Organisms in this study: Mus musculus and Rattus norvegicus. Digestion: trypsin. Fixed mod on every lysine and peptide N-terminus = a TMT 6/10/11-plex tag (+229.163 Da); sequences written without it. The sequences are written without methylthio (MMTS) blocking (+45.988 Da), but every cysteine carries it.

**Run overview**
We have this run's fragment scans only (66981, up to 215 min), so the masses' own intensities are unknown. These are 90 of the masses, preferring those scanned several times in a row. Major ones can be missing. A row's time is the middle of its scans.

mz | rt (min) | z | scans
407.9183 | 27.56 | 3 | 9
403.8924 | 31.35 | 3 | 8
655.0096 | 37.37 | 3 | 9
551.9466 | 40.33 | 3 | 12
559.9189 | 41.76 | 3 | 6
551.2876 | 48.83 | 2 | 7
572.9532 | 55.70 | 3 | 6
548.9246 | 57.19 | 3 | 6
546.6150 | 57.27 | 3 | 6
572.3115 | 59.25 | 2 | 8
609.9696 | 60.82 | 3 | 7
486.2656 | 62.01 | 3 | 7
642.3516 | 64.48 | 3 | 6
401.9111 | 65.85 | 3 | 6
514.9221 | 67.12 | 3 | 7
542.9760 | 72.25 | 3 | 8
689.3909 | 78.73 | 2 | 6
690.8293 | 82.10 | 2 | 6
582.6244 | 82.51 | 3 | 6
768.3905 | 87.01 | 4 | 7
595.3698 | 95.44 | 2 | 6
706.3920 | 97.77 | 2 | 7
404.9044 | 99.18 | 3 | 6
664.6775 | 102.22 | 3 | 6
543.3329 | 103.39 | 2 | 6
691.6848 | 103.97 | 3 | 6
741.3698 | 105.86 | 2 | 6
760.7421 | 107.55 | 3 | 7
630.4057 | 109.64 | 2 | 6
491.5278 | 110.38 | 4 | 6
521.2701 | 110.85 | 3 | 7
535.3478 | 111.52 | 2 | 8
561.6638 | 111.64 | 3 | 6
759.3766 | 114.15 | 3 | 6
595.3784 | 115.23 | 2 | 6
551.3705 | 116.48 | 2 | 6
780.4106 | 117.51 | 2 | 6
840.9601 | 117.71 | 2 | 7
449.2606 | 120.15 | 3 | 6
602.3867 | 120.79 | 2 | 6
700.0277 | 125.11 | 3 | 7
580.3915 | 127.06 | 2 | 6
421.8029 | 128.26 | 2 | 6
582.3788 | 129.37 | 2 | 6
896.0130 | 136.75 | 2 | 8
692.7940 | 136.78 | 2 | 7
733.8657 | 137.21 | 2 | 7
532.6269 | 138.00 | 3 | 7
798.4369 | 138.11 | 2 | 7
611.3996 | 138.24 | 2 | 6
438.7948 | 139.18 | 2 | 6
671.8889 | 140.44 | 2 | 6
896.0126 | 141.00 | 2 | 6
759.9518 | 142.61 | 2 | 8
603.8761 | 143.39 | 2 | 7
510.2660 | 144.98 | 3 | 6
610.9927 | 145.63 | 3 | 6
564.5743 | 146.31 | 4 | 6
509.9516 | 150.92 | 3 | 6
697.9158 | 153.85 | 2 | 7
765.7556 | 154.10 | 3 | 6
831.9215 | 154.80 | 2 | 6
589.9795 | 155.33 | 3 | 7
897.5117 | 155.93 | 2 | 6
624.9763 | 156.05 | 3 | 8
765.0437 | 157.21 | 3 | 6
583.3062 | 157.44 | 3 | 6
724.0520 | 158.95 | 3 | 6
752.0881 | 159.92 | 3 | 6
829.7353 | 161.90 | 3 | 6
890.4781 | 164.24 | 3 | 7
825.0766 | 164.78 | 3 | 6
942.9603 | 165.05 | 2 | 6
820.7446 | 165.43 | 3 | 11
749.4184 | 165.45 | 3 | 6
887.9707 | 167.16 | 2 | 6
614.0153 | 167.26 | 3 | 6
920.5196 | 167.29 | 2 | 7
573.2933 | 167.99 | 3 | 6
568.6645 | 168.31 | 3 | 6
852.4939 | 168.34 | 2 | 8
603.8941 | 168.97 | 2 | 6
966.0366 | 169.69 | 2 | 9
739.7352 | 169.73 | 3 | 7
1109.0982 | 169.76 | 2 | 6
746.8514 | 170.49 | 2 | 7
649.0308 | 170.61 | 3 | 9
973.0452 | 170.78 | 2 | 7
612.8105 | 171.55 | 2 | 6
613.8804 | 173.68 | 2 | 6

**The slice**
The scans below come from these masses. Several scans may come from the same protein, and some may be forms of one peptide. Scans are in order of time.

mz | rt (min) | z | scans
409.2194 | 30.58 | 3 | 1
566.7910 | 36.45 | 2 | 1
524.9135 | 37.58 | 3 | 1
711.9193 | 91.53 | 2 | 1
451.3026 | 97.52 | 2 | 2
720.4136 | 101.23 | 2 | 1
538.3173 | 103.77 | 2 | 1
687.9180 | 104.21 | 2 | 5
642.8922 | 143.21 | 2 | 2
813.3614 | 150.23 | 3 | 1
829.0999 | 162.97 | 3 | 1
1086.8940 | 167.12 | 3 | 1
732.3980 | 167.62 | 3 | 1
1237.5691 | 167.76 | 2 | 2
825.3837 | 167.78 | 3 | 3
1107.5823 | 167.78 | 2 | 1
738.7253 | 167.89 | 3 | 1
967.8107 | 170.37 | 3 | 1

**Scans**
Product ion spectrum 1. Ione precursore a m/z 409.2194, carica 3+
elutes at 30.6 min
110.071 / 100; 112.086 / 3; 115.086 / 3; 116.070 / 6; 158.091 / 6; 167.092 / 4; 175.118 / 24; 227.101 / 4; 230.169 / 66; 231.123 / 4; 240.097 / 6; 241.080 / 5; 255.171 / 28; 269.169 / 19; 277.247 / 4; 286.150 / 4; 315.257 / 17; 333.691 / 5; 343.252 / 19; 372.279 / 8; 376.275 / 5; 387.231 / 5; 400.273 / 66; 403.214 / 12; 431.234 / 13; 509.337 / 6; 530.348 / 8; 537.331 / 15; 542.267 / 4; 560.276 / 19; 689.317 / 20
Candidate peptides:
1. LGHEEQQR [firm]
Protein: Reticulocalbin-2 (Rcn2, Q62703, Rattus norvegicus)
Peaks accounted for: 110.07 [imm H] | 230.17 [cleaved tag] | 400.27 [b2] | 175.12 [y1] | 689.32 [y5] | 343.25 [b1] | 560.28 [y4] | 269.17 [b3^2+] | 315.26 [a1] | 537.33 [b3] | 431.23 [y3] | 403.21 [parent-18^3+] | 372.28 [a2] | 509.34 [a3] | 158.09 [y1-17] | 333.69 [b4^2+] | 542.27 [y4-18] | 286.15 [y2-17] | 112.09 [imm R-17]

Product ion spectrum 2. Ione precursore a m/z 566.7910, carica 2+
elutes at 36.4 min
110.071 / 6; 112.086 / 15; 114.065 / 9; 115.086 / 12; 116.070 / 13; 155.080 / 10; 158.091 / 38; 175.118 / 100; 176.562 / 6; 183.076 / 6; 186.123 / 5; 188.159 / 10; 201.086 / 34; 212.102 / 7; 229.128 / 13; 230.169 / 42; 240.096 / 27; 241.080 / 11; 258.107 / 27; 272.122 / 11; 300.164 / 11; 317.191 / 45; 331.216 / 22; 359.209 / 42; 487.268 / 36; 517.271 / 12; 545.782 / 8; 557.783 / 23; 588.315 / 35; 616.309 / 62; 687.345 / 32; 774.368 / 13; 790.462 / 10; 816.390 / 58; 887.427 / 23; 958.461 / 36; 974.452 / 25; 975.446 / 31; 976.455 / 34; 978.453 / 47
Candidate peptides:
1. EQEAEAAR [firm]
Protein: RAB6-interacting golgin (Gorab, B1H222, Rattus norvegicus)
Peaks accounted for: 175.12 [y1] | 616.31 [b3] | 816.39 [b5] | 317.19 [y3] | 230.17 [cleaved tag] | 359.21 [b1] | 158.09 [y1-17] | 958.46 [b7] | 487.27 [b2] | 588.32 [a3] | 201.09 [internal EA] | 687.35 [b4] | 240.10 [internal QE-18] | 258.11 [internal QE] | 557.78 [parent-18^2+] | 887.43 [b6] | 331.22 [a1] | 112.09 [imm R-17] | 229.13 [y2-17] | 774.37 [y7] | 517.27 [y5] | 300.16 [y3-17] | 272.12 [internal AEA] | 183.08 [internal EA-18]

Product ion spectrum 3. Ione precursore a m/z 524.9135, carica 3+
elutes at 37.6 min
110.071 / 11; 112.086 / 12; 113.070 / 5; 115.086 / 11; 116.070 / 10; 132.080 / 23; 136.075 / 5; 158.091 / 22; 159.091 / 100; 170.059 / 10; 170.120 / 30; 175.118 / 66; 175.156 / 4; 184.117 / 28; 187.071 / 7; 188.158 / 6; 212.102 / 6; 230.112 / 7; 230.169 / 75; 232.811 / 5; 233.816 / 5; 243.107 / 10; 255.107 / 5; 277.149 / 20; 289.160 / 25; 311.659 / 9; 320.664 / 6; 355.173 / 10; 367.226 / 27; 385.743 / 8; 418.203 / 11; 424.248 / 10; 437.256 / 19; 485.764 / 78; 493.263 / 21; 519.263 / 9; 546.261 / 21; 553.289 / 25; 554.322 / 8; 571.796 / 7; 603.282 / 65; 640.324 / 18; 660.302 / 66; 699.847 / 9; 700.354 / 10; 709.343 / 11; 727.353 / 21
Candidate peptides:
1. HGESSWNQENR [firm]
Protein: Phosphoglycerate mutase 2 (Pgam2, P16290, Rattus norvegicus)
Peaks accounted for: 159.09 [imm W] | 230.17 [cleaved tag] | 660.30 [y5] | 175.12 [y1] | 184.12 [b1^2+] | 367.23 [b1] | 289.16 [y2] | 553.29 [b3] | 158.09 [y1-17] | 546.26 [y4] | 727.35 [b5] | 277.15 [b3^2+] | 640.32 [b4] | 112.09 [imm R-17] | 709.34 [b5-18] | 418.20 [y3] | 110.07 [imm H] | 424.25 [b2] | 355.17 [b5-18^2+] | 243.11 [internal NQ] | 311.66 [b4-18^2+] | 187.07 [internal GE] | 320.66 [b4^2+]

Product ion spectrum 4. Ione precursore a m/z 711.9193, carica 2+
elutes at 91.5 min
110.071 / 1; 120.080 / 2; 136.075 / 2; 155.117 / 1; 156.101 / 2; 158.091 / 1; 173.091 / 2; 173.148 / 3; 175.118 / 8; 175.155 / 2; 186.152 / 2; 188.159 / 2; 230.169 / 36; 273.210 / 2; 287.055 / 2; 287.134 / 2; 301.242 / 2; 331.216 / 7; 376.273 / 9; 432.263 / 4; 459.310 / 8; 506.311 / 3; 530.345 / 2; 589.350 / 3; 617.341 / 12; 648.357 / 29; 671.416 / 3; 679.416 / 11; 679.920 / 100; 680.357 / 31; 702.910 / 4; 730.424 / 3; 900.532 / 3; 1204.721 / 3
Candidate peptides:
1. TTGQIVAM(ox)K [good]
Protein: Cyclin-dependent kinase 1 (Cdk1, P39951, Rattus norvegicus)
Peaks accounted for: 679.92 [parent-64^2+] | 230.17 [cleaved tag] | 617.34 [b4] | 376.27 [y1] | 459.31 [y2-64] | 331.22 [b1] | 432.26 [b2] | 702.91 [parent-18^2+] | 589.35 [a4] | 900.53 [b7] | 730.42 [b5] | 530.35 [y3-64]

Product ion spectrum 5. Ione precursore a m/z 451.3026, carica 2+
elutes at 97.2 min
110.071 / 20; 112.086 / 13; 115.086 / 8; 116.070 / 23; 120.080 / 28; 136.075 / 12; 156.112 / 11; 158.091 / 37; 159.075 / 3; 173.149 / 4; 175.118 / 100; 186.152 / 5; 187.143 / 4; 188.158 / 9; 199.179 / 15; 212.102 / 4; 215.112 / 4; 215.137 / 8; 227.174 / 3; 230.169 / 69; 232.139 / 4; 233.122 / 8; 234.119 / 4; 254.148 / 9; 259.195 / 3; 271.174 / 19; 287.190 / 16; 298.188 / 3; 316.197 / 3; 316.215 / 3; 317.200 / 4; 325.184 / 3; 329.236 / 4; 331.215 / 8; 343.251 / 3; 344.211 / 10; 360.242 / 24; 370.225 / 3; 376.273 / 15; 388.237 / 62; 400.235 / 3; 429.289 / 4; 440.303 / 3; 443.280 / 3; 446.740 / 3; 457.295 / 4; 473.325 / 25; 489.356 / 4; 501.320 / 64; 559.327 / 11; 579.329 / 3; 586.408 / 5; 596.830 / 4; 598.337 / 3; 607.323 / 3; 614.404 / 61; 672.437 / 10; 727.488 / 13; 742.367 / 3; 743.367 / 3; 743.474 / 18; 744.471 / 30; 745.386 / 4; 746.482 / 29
Candidate peptides: no peptide assigned

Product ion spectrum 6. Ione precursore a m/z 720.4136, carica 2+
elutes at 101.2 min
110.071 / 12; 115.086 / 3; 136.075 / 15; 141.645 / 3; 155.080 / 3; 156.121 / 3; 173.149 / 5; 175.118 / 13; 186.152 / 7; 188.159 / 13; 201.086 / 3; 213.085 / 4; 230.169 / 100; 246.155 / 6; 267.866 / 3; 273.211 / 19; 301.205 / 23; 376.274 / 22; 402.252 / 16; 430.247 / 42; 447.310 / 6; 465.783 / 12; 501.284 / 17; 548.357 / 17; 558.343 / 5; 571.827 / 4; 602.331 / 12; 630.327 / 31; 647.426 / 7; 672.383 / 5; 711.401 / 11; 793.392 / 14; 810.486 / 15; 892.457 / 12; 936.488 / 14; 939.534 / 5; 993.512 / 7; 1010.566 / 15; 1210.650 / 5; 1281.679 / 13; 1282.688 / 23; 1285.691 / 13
Candidate peptides:
1. AEAEYVTAK [good]
Protein: RAB6-interacting golgin (Gorab, B1H222, Rattus norvegicus)
Peaks accounted for: 230.17 [cleaved tag] | 430.25 [b2] | 630.33 [b4] | 301.21 [b1] | 376.27 [y1] | 273.21 [a1] | 501.28 [b3] | 548.36 [y3] | 402.25 [a2] | 136.08 [imm Y] | 1010.57 [y7] | 810.49 [y5] | 793.39 [b5] | 602.33 [a4] | 892.46 [b6] | 711.40 [parent-18^2+] | 647.43 [y4] | 993.51 [b7] | 447.31 [y2] | 939.53 [y6] | 201.09 [internal EA]

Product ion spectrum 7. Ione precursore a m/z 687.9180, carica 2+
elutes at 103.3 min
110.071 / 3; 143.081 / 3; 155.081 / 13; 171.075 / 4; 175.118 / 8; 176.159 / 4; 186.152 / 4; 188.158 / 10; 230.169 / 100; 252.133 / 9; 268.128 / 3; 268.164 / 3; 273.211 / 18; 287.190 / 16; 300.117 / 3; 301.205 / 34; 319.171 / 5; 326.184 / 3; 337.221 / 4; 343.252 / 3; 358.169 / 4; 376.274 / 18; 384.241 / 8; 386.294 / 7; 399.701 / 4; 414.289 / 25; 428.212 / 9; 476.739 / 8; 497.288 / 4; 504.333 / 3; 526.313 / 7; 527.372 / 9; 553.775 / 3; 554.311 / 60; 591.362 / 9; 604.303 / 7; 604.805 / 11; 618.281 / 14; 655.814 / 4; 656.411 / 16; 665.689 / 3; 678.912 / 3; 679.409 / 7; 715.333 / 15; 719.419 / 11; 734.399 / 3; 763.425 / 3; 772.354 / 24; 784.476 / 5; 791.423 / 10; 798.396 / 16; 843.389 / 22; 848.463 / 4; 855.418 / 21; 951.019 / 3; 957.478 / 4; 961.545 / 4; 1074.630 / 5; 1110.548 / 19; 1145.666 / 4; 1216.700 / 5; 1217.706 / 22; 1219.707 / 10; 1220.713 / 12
Candidate peptides:
1. ALLEQSQK [firm]
Protein: RAB6-interacting golgin (Gorab, B1H222, Rattus norvegicus)
Peaks accounted for: 230.17 [cleaved tag] | 301.21 [b1] | 414.29 [b2] | 273.21 [a1] | 376.27 [y1] | 656.41 [b4] | 719.42 [y4] | 591.36 [y3] | 527.37 [b3] | 386.29 [a2] | 679.41 [parent-17^2+] | 1074.63 [y7] | 784.48 [b5] | 961.55 [y6] | 848.46 [y5] | 678.91 [parent-18^2+] | 504.33 [y2]

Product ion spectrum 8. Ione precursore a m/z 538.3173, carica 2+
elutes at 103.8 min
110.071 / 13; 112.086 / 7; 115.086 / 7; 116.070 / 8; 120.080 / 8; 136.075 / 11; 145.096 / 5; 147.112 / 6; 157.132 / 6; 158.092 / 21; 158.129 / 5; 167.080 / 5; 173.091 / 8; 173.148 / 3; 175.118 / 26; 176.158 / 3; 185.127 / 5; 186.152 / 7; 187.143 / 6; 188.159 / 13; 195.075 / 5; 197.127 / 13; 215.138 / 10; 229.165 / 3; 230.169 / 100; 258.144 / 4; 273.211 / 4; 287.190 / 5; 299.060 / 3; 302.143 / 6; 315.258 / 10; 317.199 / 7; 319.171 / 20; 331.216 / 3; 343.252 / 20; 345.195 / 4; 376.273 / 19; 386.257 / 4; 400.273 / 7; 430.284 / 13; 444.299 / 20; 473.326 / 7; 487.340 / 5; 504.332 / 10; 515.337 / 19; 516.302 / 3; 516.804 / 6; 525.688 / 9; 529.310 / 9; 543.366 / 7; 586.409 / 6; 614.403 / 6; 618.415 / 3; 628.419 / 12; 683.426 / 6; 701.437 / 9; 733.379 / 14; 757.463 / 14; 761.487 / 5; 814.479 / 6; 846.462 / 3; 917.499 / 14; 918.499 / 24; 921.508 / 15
Candidate peptides:
1. LTALEGSR [firm]
Protein: LLGL scribble cell polarity complex component 2 (Llgl2, Q3TJ91, Mus musculus)
Peaks accounted for: 230.17 [cleaved tag] | 175.12 [y1] | 158.09 [y1-17] | 319.17 [y3] | 343.25 [b1] | 444.30 [b2] | 515.34 [b3] | 757.46 [b5] | 733.38 [y7] | 628.42 [b4] | 315.26 [a1] | 529.31 [parent-18^2+] | 112.09 [imm R-17] | 814.48 [b6] | 302.14 [y3-17] | 487.34 [a3]

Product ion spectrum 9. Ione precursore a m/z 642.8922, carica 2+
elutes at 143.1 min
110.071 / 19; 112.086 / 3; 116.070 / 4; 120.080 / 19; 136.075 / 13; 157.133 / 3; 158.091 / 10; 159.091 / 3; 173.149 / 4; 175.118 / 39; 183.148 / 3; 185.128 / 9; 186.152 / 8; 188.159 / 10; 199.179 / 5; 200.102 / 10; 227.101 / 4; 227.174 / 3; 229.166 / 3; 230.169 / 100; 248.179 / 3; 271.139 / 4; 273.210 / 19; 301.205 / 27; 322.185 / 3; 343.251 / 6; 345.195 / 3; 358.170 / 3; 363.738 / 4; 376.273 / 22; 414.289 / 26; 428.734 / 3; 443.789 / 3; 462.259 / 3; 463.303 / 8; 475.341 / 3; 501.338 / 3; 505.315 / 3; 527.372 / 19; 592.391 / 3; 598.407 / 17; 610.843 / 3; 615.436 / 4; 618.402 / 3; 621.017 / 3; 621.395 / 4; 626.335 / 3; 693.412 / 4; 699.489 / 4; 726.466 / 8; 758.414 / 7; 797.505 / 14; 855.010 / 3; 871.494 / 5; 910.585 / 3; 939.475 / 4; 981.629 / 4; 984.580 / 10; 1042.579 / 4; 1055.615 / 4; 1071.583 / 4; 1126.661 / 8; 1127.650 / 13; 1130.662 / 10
Candidate peptides:
1. ALLAQAIAER [firm]
Protein: RAB6-interacting golgin (Gorab, B1H222, Rattus norvegicus)
Peaks accounted for: 230.17 [cleaved tag] | 175.12 [y1] | 301.21 [b1] | 414.29 [b2] | 527.37 [b3] | 273.21 [a1] | 598.41 [b4] | 797.51 [b6] | 158.09 [y1-17] | 984.58 [y9] | 726.47 [b5] | 758.41 [y7] | 871.49 [y8] | 271.14 [internal AQA] | 981.63 [b8] | 910.59 [b7] | 358.17 [y3-17] | 112.09 [imm R-17]

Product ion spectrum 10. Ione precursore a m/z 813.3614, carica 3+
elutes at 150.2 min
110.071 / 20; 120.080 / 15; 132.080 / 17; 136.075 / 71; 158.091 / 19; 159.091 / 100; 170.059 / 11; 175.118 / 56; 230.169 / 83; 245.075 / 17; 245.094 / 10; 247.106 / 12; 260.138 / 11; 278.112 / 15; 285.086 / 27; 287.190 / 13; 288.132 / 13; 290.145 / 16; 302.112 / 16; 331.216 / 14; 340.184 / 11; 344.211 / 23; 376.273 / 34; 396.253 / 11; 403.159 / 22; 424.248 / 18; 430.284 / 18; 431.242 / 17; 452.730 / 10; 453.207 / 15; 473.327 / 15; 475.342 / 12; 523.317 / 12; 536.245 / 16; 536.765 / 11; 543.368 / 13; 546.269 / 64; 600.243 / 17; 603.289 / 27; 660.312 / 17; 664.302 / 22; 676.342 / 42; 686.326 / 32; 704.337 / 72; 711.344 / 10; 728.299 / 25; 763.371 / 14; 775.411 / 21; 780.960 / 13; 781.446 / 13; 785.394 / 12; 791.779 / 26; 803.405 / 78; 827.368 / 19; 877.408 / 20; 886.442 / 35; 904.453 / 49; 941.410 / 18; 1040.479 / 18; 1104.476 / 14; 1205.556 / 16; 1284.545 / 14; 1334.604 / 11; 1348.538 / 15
Candidate peptides:
1. NSDGTVTWDEYNVQM(ox)YDR [firm]
Protein: Reticulocalbin-2 (Rcn2, Q62703, Rattus norvegicus)
Peaks accounted for: 159.09 [imm W] | 230.17 [cleaved tag] | 803.41 [b6] | 704.34 [b5] | 136.08 [imm Y] | 546.27 [b3] | 175.12 [y1] | 904.45 [b7] | 676.34 [a5] | 886.44 [b7-18] | 686.33 [b5-18] | 603.29 [b4] | 728.30 [y5] | 344.21 [b1] | 403.16 [internal TWD] | 664.30 [y5-64] | 775.41 [a6] | 877.41 [y7-64] | 158.09 [y1-17] | 827.37 [y6] | 941.41 [y7] | 1040.48 [y8-64] | 600.24 [y4] | 431.24 [b2] | 245.08 [internal DE] | 1205.56 [b9] | 536.25 [y4-64] | 290.15 [y2] | 302.11 [internal WD] | 1348.54 [y10] | 278.11 [internal YN] | 453.21 [y3] | 1104.48 [y8] | 1284.55 [y10-64] | 763.37 [y6-64] | 288.13 [internal TW] | 785.39 [b6-18] | 260.14 [internal TW-28] | 1334.60 [b10]

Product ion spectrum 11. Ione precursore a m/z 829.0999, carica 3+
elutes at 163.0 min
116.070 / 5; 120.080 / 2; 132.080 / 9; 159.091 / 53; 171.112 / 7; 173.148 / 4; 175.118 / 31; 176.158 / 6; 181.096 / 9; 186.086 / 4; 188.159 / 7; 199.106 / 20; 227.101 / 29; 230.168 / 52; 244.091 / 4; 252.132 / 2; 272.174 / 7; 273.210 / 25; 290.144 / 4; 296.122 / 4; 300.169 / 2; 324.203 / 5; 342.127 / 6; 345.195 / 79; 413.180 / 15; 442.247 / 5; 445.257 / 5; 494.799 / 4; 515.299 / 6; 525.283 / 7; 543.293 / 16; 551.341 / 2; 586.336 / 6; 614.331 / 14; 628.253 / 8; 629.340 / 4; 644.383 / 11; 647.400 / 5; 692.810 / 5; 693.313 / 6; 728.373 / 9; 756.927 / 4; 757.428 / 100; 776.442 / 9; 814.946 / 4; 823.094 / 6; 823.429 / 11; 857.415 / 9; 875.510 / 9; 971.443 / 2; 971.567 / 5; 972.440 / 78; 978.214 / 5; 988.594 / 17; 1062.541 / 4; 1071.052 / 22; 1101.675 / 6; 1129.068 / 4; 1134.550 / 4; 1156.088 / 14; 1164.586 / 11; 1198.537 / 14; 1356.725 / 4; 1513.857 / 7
Candidate peptides:
1. DPTANEDPEWILVEKDR [firm]
Protein: Reticulocalbin-2 (Rcn2, Q62703, Rattus norvegicus)
Peaks accounted for: 757.43 [y10^2+] | 345.20 [b1] | 972.44 [b7] | 159.09 [imm W] | 230.17 [cleaved tag] | 175.12 [y1] | 227.10 [internal PE] | 1071.05 [y16^2+] | 199.11 [internal PT] | 988.59 [y6] | 543.29 [b3] | 413.18 [internal PEW] | 614.33 [b4] | 1198.54 [b9] | 1156.09 [b16^2+] | 644.38 [y8^2+] | 823.43 [parent-17^3+] | 776.44 [y4] | 857.42 [b6] | 875.51 [y5] | 181.10 [internal PT-18] | 728.37 [b5] | 628.25 [internal PTANED] | 171.11 [internal PT-28] | 272.17 [internal WI-28] | 525.28 [b3-18] | 1513.86 [y10] | 586.34 [a4] | 1101.68 [y7] | 515.30 [a3] | 342.13 [internal EDP] | 823.09 [parent-18^3+] | 971.57 [y6-17] | 647.40 [y3] | 324.20 [y3^2+] | 442.25 [b2] | 244.09 [internal NE] | 290.14 [y2] | 186.09 [internal AN] | 494.80 [y6^2+] | 1062.54 [y16-17^2+] | 814.95 [y11^2+] | 300.17 [internal WI] | 551.34 [y7^2+]

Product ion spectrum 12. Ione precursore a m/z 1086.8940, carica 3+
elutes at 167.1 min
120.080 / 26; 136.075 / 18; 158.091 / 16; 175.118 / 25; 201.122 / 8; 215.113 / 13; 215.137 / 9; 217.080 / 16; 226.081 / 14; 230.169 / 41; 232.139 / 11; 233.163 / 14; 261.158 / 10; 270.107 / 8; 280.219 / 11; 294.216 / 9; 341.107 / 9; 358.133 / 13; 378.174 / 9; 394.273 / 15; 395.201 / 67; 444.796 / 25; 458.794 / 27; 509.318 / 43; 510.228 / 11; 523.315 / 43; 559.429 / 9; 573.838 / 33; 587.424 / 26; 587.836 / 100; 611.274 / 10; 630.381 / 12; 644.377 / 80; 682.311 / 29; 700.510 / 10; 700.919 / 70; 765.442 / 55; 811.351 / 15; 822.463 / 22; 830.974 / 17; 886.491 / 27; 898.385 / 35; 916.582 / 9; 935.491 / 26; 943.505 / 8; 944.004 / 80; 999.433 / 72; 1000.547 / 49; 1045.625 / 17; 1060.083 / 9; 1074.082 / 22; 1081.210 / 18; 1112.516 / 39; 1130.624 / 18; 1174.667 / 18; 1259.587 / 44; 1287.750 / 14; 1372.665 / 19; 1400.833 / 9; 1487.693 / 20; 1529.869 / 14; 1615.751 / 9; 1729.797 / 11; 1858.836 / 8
Candidate peptides:
1. KLSEEEILENQDLFLTSEATDYGR [firm]
Protein: Reticulocalbin-2 (Rcn2, Q62703, Rattus norvegicus)
Peaks accounted for: 587.84 [b6^2+] | 944.00 [b12^2+] | 644.38 [b7^2+] | 999.43 [y9] | 700.92 [b8^2+] | 395.20 [y3] | 765.44 [b9^2+] | 1000.55 [b13^2+] | 1259.59 [y11] | 523.32 [b5^2+] | 230.17 [cleaved tag] | 1112.52 [y10] | 898.39 [y8] | 682.31 [y6] | 458.79 [b4^2+] | 886.49 [b11^2+] | 587.42 [b1] | 120.08 [imm F] | 935.49 [b12-17^2+] | 175.12 [y1] | 1074.08 [b14^2+] | 822.46 [b10^2+] | 1487.69 [y13] | 1372.67 [y12] | 1130.62 [b15^2+] | 1174.67 [b6] | 136.08 [imm Y] | 1081.21 [parent-17^3+] | 1045.63 [b5] | 217.08 [internal SE] | 158.09 [y1-17] | 394.27 [b3^2+] | 811.35 [y7] | 1529.87 [b9] | 1287.75 [b7] | 233.16 [internal LF-28] | 358.13 [internal NQD] | 215.11 [y2-17] | 1729.80 [y15] | 510.23 [y4] | 232.14 [y2] | 611.27 [y5] | 261.16 [internal LF] | 700.51 [b2] | 1400.83 [b8] | 1615.75 [y14] | 294.22 [b1^2+] | 378.17 [y3-17] | 559.43 [a1] | 215.14 [internal LT] | 916.58 [b4] | 201.12 [internal LS] | 1858.84 [y16]

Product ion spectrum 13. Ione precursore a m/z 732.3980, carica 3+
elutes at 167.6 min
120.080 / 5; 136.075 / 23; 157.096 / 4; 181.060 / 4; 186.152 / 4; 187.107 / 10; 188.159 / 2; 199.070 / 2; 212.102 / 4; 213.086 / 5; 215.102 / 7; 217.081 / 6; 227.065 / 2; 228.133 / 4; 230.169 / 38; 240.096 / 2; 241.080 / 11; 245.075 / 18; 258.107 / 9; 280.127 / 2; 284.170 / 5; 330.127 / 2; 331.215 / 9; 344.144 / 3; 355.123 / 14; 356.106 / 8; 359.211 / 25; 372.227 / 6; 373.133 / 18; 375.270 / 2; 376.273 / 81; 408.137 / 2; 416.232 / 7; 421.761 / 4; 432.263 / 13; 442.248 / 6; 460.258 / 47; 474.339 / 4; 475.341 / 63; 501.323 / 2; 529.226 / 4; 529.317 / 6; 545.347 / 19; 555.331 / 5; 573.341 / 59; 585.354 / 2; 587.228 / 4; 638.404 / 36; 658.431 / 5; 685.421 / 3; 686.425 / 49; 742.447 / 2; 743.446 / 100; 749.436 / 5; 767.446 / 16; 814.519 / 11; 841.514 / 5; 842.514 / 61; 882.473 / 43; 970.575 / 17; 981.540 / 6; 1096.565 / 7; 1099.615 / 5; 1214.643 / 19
Candidate peptides:
1. ETLLGVQEDVDEYVK [firm]
Protein: Reticulocalbin-2 (Rcn2, Q62703, Rattus norvegicus)
Peaks accounted for: 743.45 [b5] | 376.27 [y1] | 475.34 [y2] | 842.51 [b6] | 573.34 [b3] | 686.43 [b4] | 460.26 [b2] | 882.47 [y5] | 230.17 [cleaved tag] | 638.40 [y3] | 359.21 [b1] | 136.08 [imm Y] | 545.35 [a3] | 1214.64 [b9] | 373.13 [internal QED] | 245.08 [internal ED] | 970.58 [b7] | 767.45 [y4] | 355.12 [internal QED-18] | 432.26 [a2] | 814.52 [a6] | 187.11 [internal DV-28] | 331.22 [a1] | 258.11 [internal QE] | 1096.57 [y7] | 215.10 [internal DV] | 217.08 [internal ED-28] | 442.25 [b2-18] | 981.54 [y6] | 658.43 [a4] | 1099.62 [b8] | 555.33 [b3-18] | 749.44 [y4-18] | 157.10 [internal GV] | 228.13 [internal VQ] | 344.14 [internal EDV] | 227.07 [internal ED-18] | 330.13 [internal DVD] | 240.10 [internal QE-18] | 408.14 [internal DEY]

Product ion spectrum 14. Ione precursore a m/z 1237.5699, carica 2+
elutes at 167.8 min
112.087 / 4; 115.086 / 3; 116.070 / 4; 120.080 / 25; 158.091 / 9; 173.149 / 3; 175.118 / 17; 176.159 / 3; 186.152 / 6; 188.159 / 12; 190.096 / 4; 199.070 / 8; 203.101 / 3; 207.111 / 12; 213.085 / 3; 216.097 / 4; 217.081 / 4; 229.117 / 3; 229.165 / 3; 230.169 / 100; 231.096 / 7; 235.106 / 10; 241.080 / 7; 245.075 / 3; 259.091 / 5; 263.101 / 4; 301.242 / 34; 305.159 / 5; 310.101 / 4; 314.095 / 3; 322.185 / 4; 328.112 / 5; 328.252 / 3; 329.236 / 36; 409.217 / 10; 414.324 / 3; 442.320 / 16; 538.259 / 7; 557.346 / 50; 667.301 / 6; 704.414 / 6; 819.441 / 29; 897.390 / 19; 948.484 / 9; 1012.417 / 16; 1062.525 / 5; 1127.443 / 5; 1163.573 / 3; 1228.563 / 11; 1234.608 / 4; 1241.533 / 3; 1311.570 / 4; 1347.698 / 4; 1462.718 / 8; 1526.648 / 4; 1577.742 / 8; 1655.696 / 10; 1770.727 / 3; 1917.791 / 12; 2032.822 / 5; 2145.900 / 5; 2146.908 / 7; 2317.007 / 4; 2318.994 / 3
Candidate peptides:
1. VIDFDENTALDDTEEESFR [firm]
Protein: Reticulocalbin-2 (Rcn2, Q62703, Rattus norvegicus)
Peaks accounted for: 230.17 [cleaved tag] | 557.35 [b3] | 329.24 [b1] | 301.24 [a1] | 819.44 [b5] | 120.08 [imm F] | 897.39 [y7] | 175.12 [y1] | 1012.42 [y8] | 442.32 [b2] | 207.11 [internal SF-28] | 1917.79 [y16] | 1228.56 [parent-18^2+] | 235.11 [internal SF] | 1655.70 [y14] | 409.22 [y3] | 948.48 [b6] | 158.09 [y1-17] | 199.07 [internal DT-18] | 1577.74 [b12] | 1462.72 [b11] | 241.08 [internal EE-18] | 231.10 [internal TE] | 538.26 [y4] | 2146.91 [y18 M+1] | 704.41 [b4] | 667.30 [y5] | 1062.53 [b7] | 2032.82 [y17] | 1127.44 [y9] | 259.09 [internal EE] | 2145.90 [y18] | 305.16 [y2-17] | 1347.70 [b10] | 1234.61 [b9] | 1526.65 [y13] | 217.08 [internal DT] | 322.19 [y2] | 1311.57 [y11] | 112.09 [imm R-17] | 263.10 [internal DF] | 216.10 [internal NT] | 203.10 [internal TE-28] | 414.32 [a2] | 1163.57 [b8] | 229.12 [internal ID] | 213.09 [internal TE-18] | 1770.73 [y15] | 245.08 [internal DE]

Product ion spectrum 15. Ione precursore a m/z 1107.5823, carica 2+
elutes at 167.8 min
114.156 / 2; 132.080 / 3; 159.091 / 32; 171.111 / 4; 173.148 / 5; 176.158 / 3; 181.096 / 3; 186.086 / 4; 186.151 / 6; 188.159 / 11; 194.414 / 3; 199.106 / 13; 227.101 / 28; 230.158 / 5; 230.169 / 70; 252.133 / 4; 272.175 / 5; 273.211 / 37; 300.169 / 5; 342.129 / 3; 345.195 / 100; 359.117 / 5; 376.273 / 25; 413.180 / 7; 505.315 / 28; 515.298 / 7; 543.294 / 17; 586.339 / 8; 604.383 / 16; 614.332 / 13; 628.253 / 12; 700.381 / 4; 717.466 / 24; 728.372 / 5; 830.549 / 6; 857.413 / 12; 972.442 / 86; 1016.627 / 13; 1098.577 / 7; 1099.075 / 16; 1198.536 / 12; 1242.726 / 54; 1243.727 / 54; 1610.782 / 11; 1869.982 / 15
Against scan 11, this peptide measures about 271.13 Da lighter. The peaks in common include scan 11's b1, b3, b4, b5, b6, b7 and b9. Shifted by that mass: scan 11's y3 to 376.27 (y1 here), y4 to 505.32 (y2 here), y5 to 604.38 (y3 here), y6 to 717.47 (y4 here), y7 to 830.55 (y5 here).
Candidate peptides:
1. DPTANEDPEWILVEK [firm]
Protein: Reticulocalbin-2 (Rcn2, Q62703, Rattus norvegicus)
Peaks accounted for: 345.20 [b1] | 972.44 [b7] | 230.17 [cleaved tag] | 1243.73 [y8 M+1] | 1242.73 [y8] | 159.09 [imm W] | 227.10 [internal PE] | 505.32 [y2] | 376.27 [y1] | 717.47 [y4] | 543.29 [b3] | 604.38 [y3] | 1099.08 [parent-17^2+] | 1869.98 [y14] | 614.33 [b4] | 1016.63 [y6] | 199.11 [internal PT] | 1198.54 [b9] | 857.41 [b6] | 628.25 [internal PTANED] | 1610.78 [b12] | 586.34 [a4] | 413.18 [internal PEW] | 515.30 [a3] | 1098.58 [parent-18^2+] | 830.55 [y5] | 300.17 [internal WI] | 272.18 [internal WI-28] | 728.37 [b5] | 359.12 [internal NED] | 700.38 [a5] | 186.09 [internal AN] | 171.11 [internal PT-28] | 342.13 [internal EDP] | 181.10 [internal PT-18]

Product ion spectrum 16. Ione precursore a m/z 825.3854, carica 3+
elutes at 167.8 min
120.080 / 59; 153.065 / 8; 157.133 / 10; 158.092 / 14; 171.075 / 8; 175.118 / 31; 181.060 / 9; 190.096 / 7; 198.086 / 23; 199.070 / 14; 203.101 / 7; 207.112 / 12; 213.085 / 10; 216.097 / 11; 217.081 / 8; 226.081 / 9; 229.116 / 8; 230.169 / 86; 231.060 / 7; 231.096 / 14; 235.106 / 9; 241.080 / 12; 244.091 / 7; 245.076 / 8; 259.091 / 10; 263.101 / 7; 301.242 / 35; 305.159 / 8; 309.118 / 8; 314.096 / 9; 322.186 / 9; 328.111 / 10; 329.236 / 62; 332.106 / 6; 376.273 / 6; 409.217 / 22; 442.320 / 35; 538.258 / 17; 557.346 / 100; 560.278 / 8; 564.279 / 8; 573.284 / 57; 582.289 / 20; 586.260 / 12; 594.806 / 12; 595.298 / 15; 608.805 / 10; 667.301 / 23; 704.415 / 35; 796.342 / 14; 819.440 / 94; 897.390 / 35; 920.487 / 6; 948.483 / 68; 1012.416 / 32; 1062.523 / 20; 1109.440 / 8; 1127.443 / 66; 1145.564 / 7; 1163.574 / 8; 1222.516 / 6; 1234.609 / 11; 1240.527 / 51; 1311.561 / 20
The same neutral mass as scan 14, at another charge and at about the same time. The peaks in common include that scan's y2, y3, y4, y5, y7, y8, y9 and y11.
Candidate peptides:
1. VIDFDENTALDDTEEESFR [firm]
Protein: Reticulocalbin-2 (Rcn2, Q62703, Rattus norvegicus)
Peaks accounted for: 557.35 [b3] | 819.44 [b5] | 230.17 [cleaved tag] | 948.48 [b6] | 1127.44 [y9] | 329.24 [b1] | 120.08 [imm F] | 1240.53 [y10] | 442.32 [b2] | 704.42 [b4] | 897.39 [y7] | 301.24 [a1] | 1012.42 [y8] | 175.12 [y1] | 198.09 [internal NT-18] | 667.30 [y5] | 409.22 [y3] | 1311.56 [y11] | 1062.52 [b7] | 538.26 [y4] | 796.34 [y6] | 158.09 [y1-17] | 199.07 [internal DT-18] | 231.10 [internal TE] | 207.11 [internal SF-28] | 241.08 [internal EE-18] | 1234.61 [b9] | 216.10 [internal NT] | 213.09 [internal TE-18] | 259.09 [internal EE] | 314.10 [internal DDT-18] | 322.19 [y2] | 226.08 [internal EN-18] | 235.11 [internal SF] | 229.12 [internal ID] | 305.16 [y2-17] | 245.08 [internal DE] | 1109.44 [y9-18] | 217.08 [internal DT] | 1163.57 [b8] | 263.10 [internal DF] | 203.10 [internal TE-28] | 1145.56 [b8-18] | 231.06 [internal DD] | 244.09 [internal EN] | 920.49 [a6] | 1222.52 [y10-18] | 332.11 [internal DDT]

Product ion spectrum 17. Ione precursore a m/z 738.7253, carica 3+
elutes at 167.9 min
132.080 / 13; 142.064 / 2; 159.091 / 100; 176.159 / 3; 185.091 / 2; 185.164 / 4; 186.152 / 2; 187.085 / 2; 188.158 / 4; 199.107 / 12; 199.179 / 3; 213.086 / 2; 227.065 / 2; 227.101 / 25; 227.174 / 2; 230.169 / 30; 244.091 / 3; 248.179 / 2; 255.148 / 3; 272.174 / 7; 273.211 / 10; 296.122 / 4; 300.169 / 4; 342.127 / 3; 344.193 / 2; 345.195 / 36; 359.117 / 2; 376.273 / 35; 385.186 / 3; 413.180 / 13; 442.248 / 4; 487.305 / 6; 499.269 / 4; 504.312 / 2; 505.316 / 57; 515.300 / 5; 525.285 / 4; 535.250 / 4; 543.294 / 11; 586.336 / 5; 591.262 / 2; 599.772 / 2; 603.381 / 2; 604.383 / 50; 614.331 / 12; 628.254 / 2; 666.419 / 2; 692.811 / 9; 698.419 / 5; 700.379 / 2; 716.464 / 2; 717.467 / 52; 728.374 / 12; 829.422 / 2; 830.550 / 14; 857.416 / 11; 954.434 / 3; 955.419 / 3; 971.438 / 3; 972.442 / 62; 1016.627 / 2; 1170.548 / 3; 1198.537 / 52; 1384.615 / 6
The same neutral mass as scan 15, in a different charge state and at about the same time. Shared peaks include that scan's b7, b9, y1, y2, y3, y4, y5 and y6.
Candidate peptides:
1. DPTANEDPEWILVEK [firm]
Protein: Reticulocalbin-2 (Rcn2, Q62703, Rattus norvegicus)
Peaks accounted for: 159.09 [imm W] | 972.44 [b7] | 505.32 [y2] | 1198.54 [b9] | 717.47 [y4] | 604.38 [y3] | 345.20 [b1] | 376.27 [y1] | 230.17 [cleaved tag] | 227.10 [internal PE] | 830.55 [y5] | 413.18 [internal PEW] | 728.37 [b5] | 614.33 [b4] | 199.11 [internal PT] | 543.29 [b3] | 857.42 [b6] | 272.17 [internal WI-28] | 1384.62 [b10] | 487.31 [y2-18] | 515.30 [a3] | 586.34 [a4] | 525.29 [b3-18] | 442.25 [b2] | 300.17 [internal WI] | 955.42 [b7-17] | 342.13 [internal EDP] | 954.43 [b7-18] | 199.18 [internal IL-28] | 1170.55 [a9] | 244.09 [internal NE] | 227.17 [internal IL] | 359.12 [internal NED] | 628.25 [internal PTANED] | 829.42 [a6] | 1016.63 [y6] | 700.38 [a5] | 213.09 [internal DP] | 185.09 [internal DP-28]

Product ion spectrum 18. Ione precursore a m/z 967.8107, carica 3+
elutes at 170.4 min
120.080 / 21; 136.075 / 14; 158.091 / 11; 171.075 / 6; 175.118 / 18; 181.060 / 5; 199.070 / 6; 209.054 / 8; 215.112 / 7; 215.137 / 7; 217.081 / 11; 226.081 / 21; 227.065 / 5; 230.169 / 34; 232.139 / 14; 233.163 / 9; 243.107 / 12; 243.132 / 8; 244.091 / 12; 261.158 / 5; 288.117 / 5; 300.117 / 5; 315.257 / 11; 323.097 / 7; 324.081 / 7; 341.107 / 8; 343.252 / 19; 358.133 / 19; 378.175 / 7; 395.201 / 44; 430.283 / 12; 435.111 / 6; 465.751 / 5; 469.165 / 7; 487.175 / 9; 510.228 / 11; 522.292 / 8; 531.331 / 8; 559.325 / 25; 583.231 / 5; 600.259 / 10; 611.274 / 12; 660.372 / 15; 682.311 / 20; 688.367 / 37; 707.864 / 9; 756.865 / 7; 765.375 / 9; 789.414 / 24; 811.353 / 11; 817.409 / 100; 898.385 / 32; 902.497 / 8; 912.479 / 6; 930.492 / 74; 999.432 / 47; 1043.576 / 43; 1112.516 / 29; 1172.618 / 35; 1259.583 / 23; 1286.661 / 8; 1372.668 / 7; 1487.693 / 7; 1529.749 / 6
Against scan 12, this peptide measures about 357.25 Da lighter. The peaks in common include that scan's y6, y7, y8, y9, y10, y11, y12 and y13. Shifted by that mass: scan 12's b2 to 343.25 (b1 here), b4 to 559.33 (b3 here), b5 to 688.37 (b4 here), b6 to 817.41 (b5 here), b7 to 930.49 (b6 here).
Candidate peptides:
1. LSEEEILENQDLFLTSEATDYGR [firm]
Protein: Reticulocalbin-2 (Rcn2, Q62703, Rattus norvegicus)
Peaks accounted for: 817.41 [b5] | 930.49 [b6] | 999.43 [y9] | 395.20 [y3] | 1043.58 [b7] | 688.37 [b4] | 1172.62 [b8] | 230.17 [cleaved tag] | 898.39 [y8] | 1112.52 [y10] | 559.33 [b3] | 789.41 [a5] | 1259.58 [y11] | 226.08 [internal EN-18] | 120.08 [imm F] | 682.31 [y6] | 358.13 [internal NQD] | 343.25 [b1] | 175.12 [y1] | 660.37 [a4] | 136.08 [imm Y] | 232.14 [y2] | 430.28 [b2] | 243.11 [internal NQ] | 244.09 [internal EN] | 611.27 [y5] | 811.35 [y7] | 217.08 [internal SE] | 510.23 [y4] | 158.09 [y1-17] | 315.26 [a1] | 233.16 [internal LF-28] | 487.18 [internal ENQD] | 902.50 [a6] | 1286.66 [b9] | 531.33 [a3] | 243.13 [internal EI] | 1487.69 [y13] | 215.14 [internal LT] | 1372.67 [y12] | 215.11 [y2-17] | 378.18 [y3-17] | 199.07 [internal SE-18] | 1529.75 [b11] | 912.48 [b6-18] | 261.16 [internal LF] | 288.12 [internal SEA]

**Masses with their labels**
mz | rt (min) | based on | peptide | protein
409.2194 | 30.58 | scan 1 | LGHEEQQR | Rcn2
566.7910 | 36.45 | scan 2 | EQEAEAAR | Gorab
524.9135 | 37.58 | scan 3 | HGESSWNQENR | Pgam2
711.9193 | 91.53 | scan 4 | TTGQIVAM(ox)K | Cdk1
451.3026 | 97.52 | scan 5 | unassigned | -
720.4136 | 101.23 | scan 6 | AEAEYVTAK | Gorab
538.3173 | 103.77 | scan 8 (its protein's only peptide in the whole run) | LTALEGSR | Llgl2 (rests on one peptide)
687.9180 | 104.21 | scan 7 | ALLEQSQK | Gorab
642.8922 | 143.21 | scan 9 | ALLAQAIAER | Gorab
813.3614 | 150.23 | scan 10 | NSDGTVTWDEYNVQM(ox)YDR | Rcn2
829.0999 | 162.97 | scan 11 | DPTANEDPEWILVEKDR | Rcn2
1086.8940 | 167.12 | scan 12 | KLSEEEILENQDLFLTSEATDYGR | Rcn2
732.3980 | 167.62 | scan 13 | ETLLGVQEDVDEYVK | Rcn2
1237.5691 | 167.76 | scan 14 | VIDFDENTALDDTEEESFR | Rcn2
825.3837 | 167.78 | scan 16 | VIDFDENTALDDTEEESFR | Rcn2
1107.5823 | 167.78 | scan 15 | DPTANEDPEWILVEK | Rcn2
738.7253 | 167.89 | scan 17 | DPTANEDPEWILVEK | Rcn2
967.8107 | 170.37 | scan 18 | LSEEEILENQDLFLTSEATDYGR | Rcn2

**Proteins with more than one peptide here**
- Scans 1, 10, 11, 12, 13, 14, 15, 16, 17 and 18: 8 peptides of Reticulocalbin-2 (Rcn2, Q62703, Rattus norvegicus). These scans cover residues 45-67, 115-151, 221-237 and 285-308 of its 320 residues.
- Scans 2, 6, 7 and 9: 4 peptides of RAB6-interacting golgin (Gorab, B1H222, Rattus norvegicus). These scans cover residues 43-50, 165-174, 227-235 and 295-302 of its 368 residues.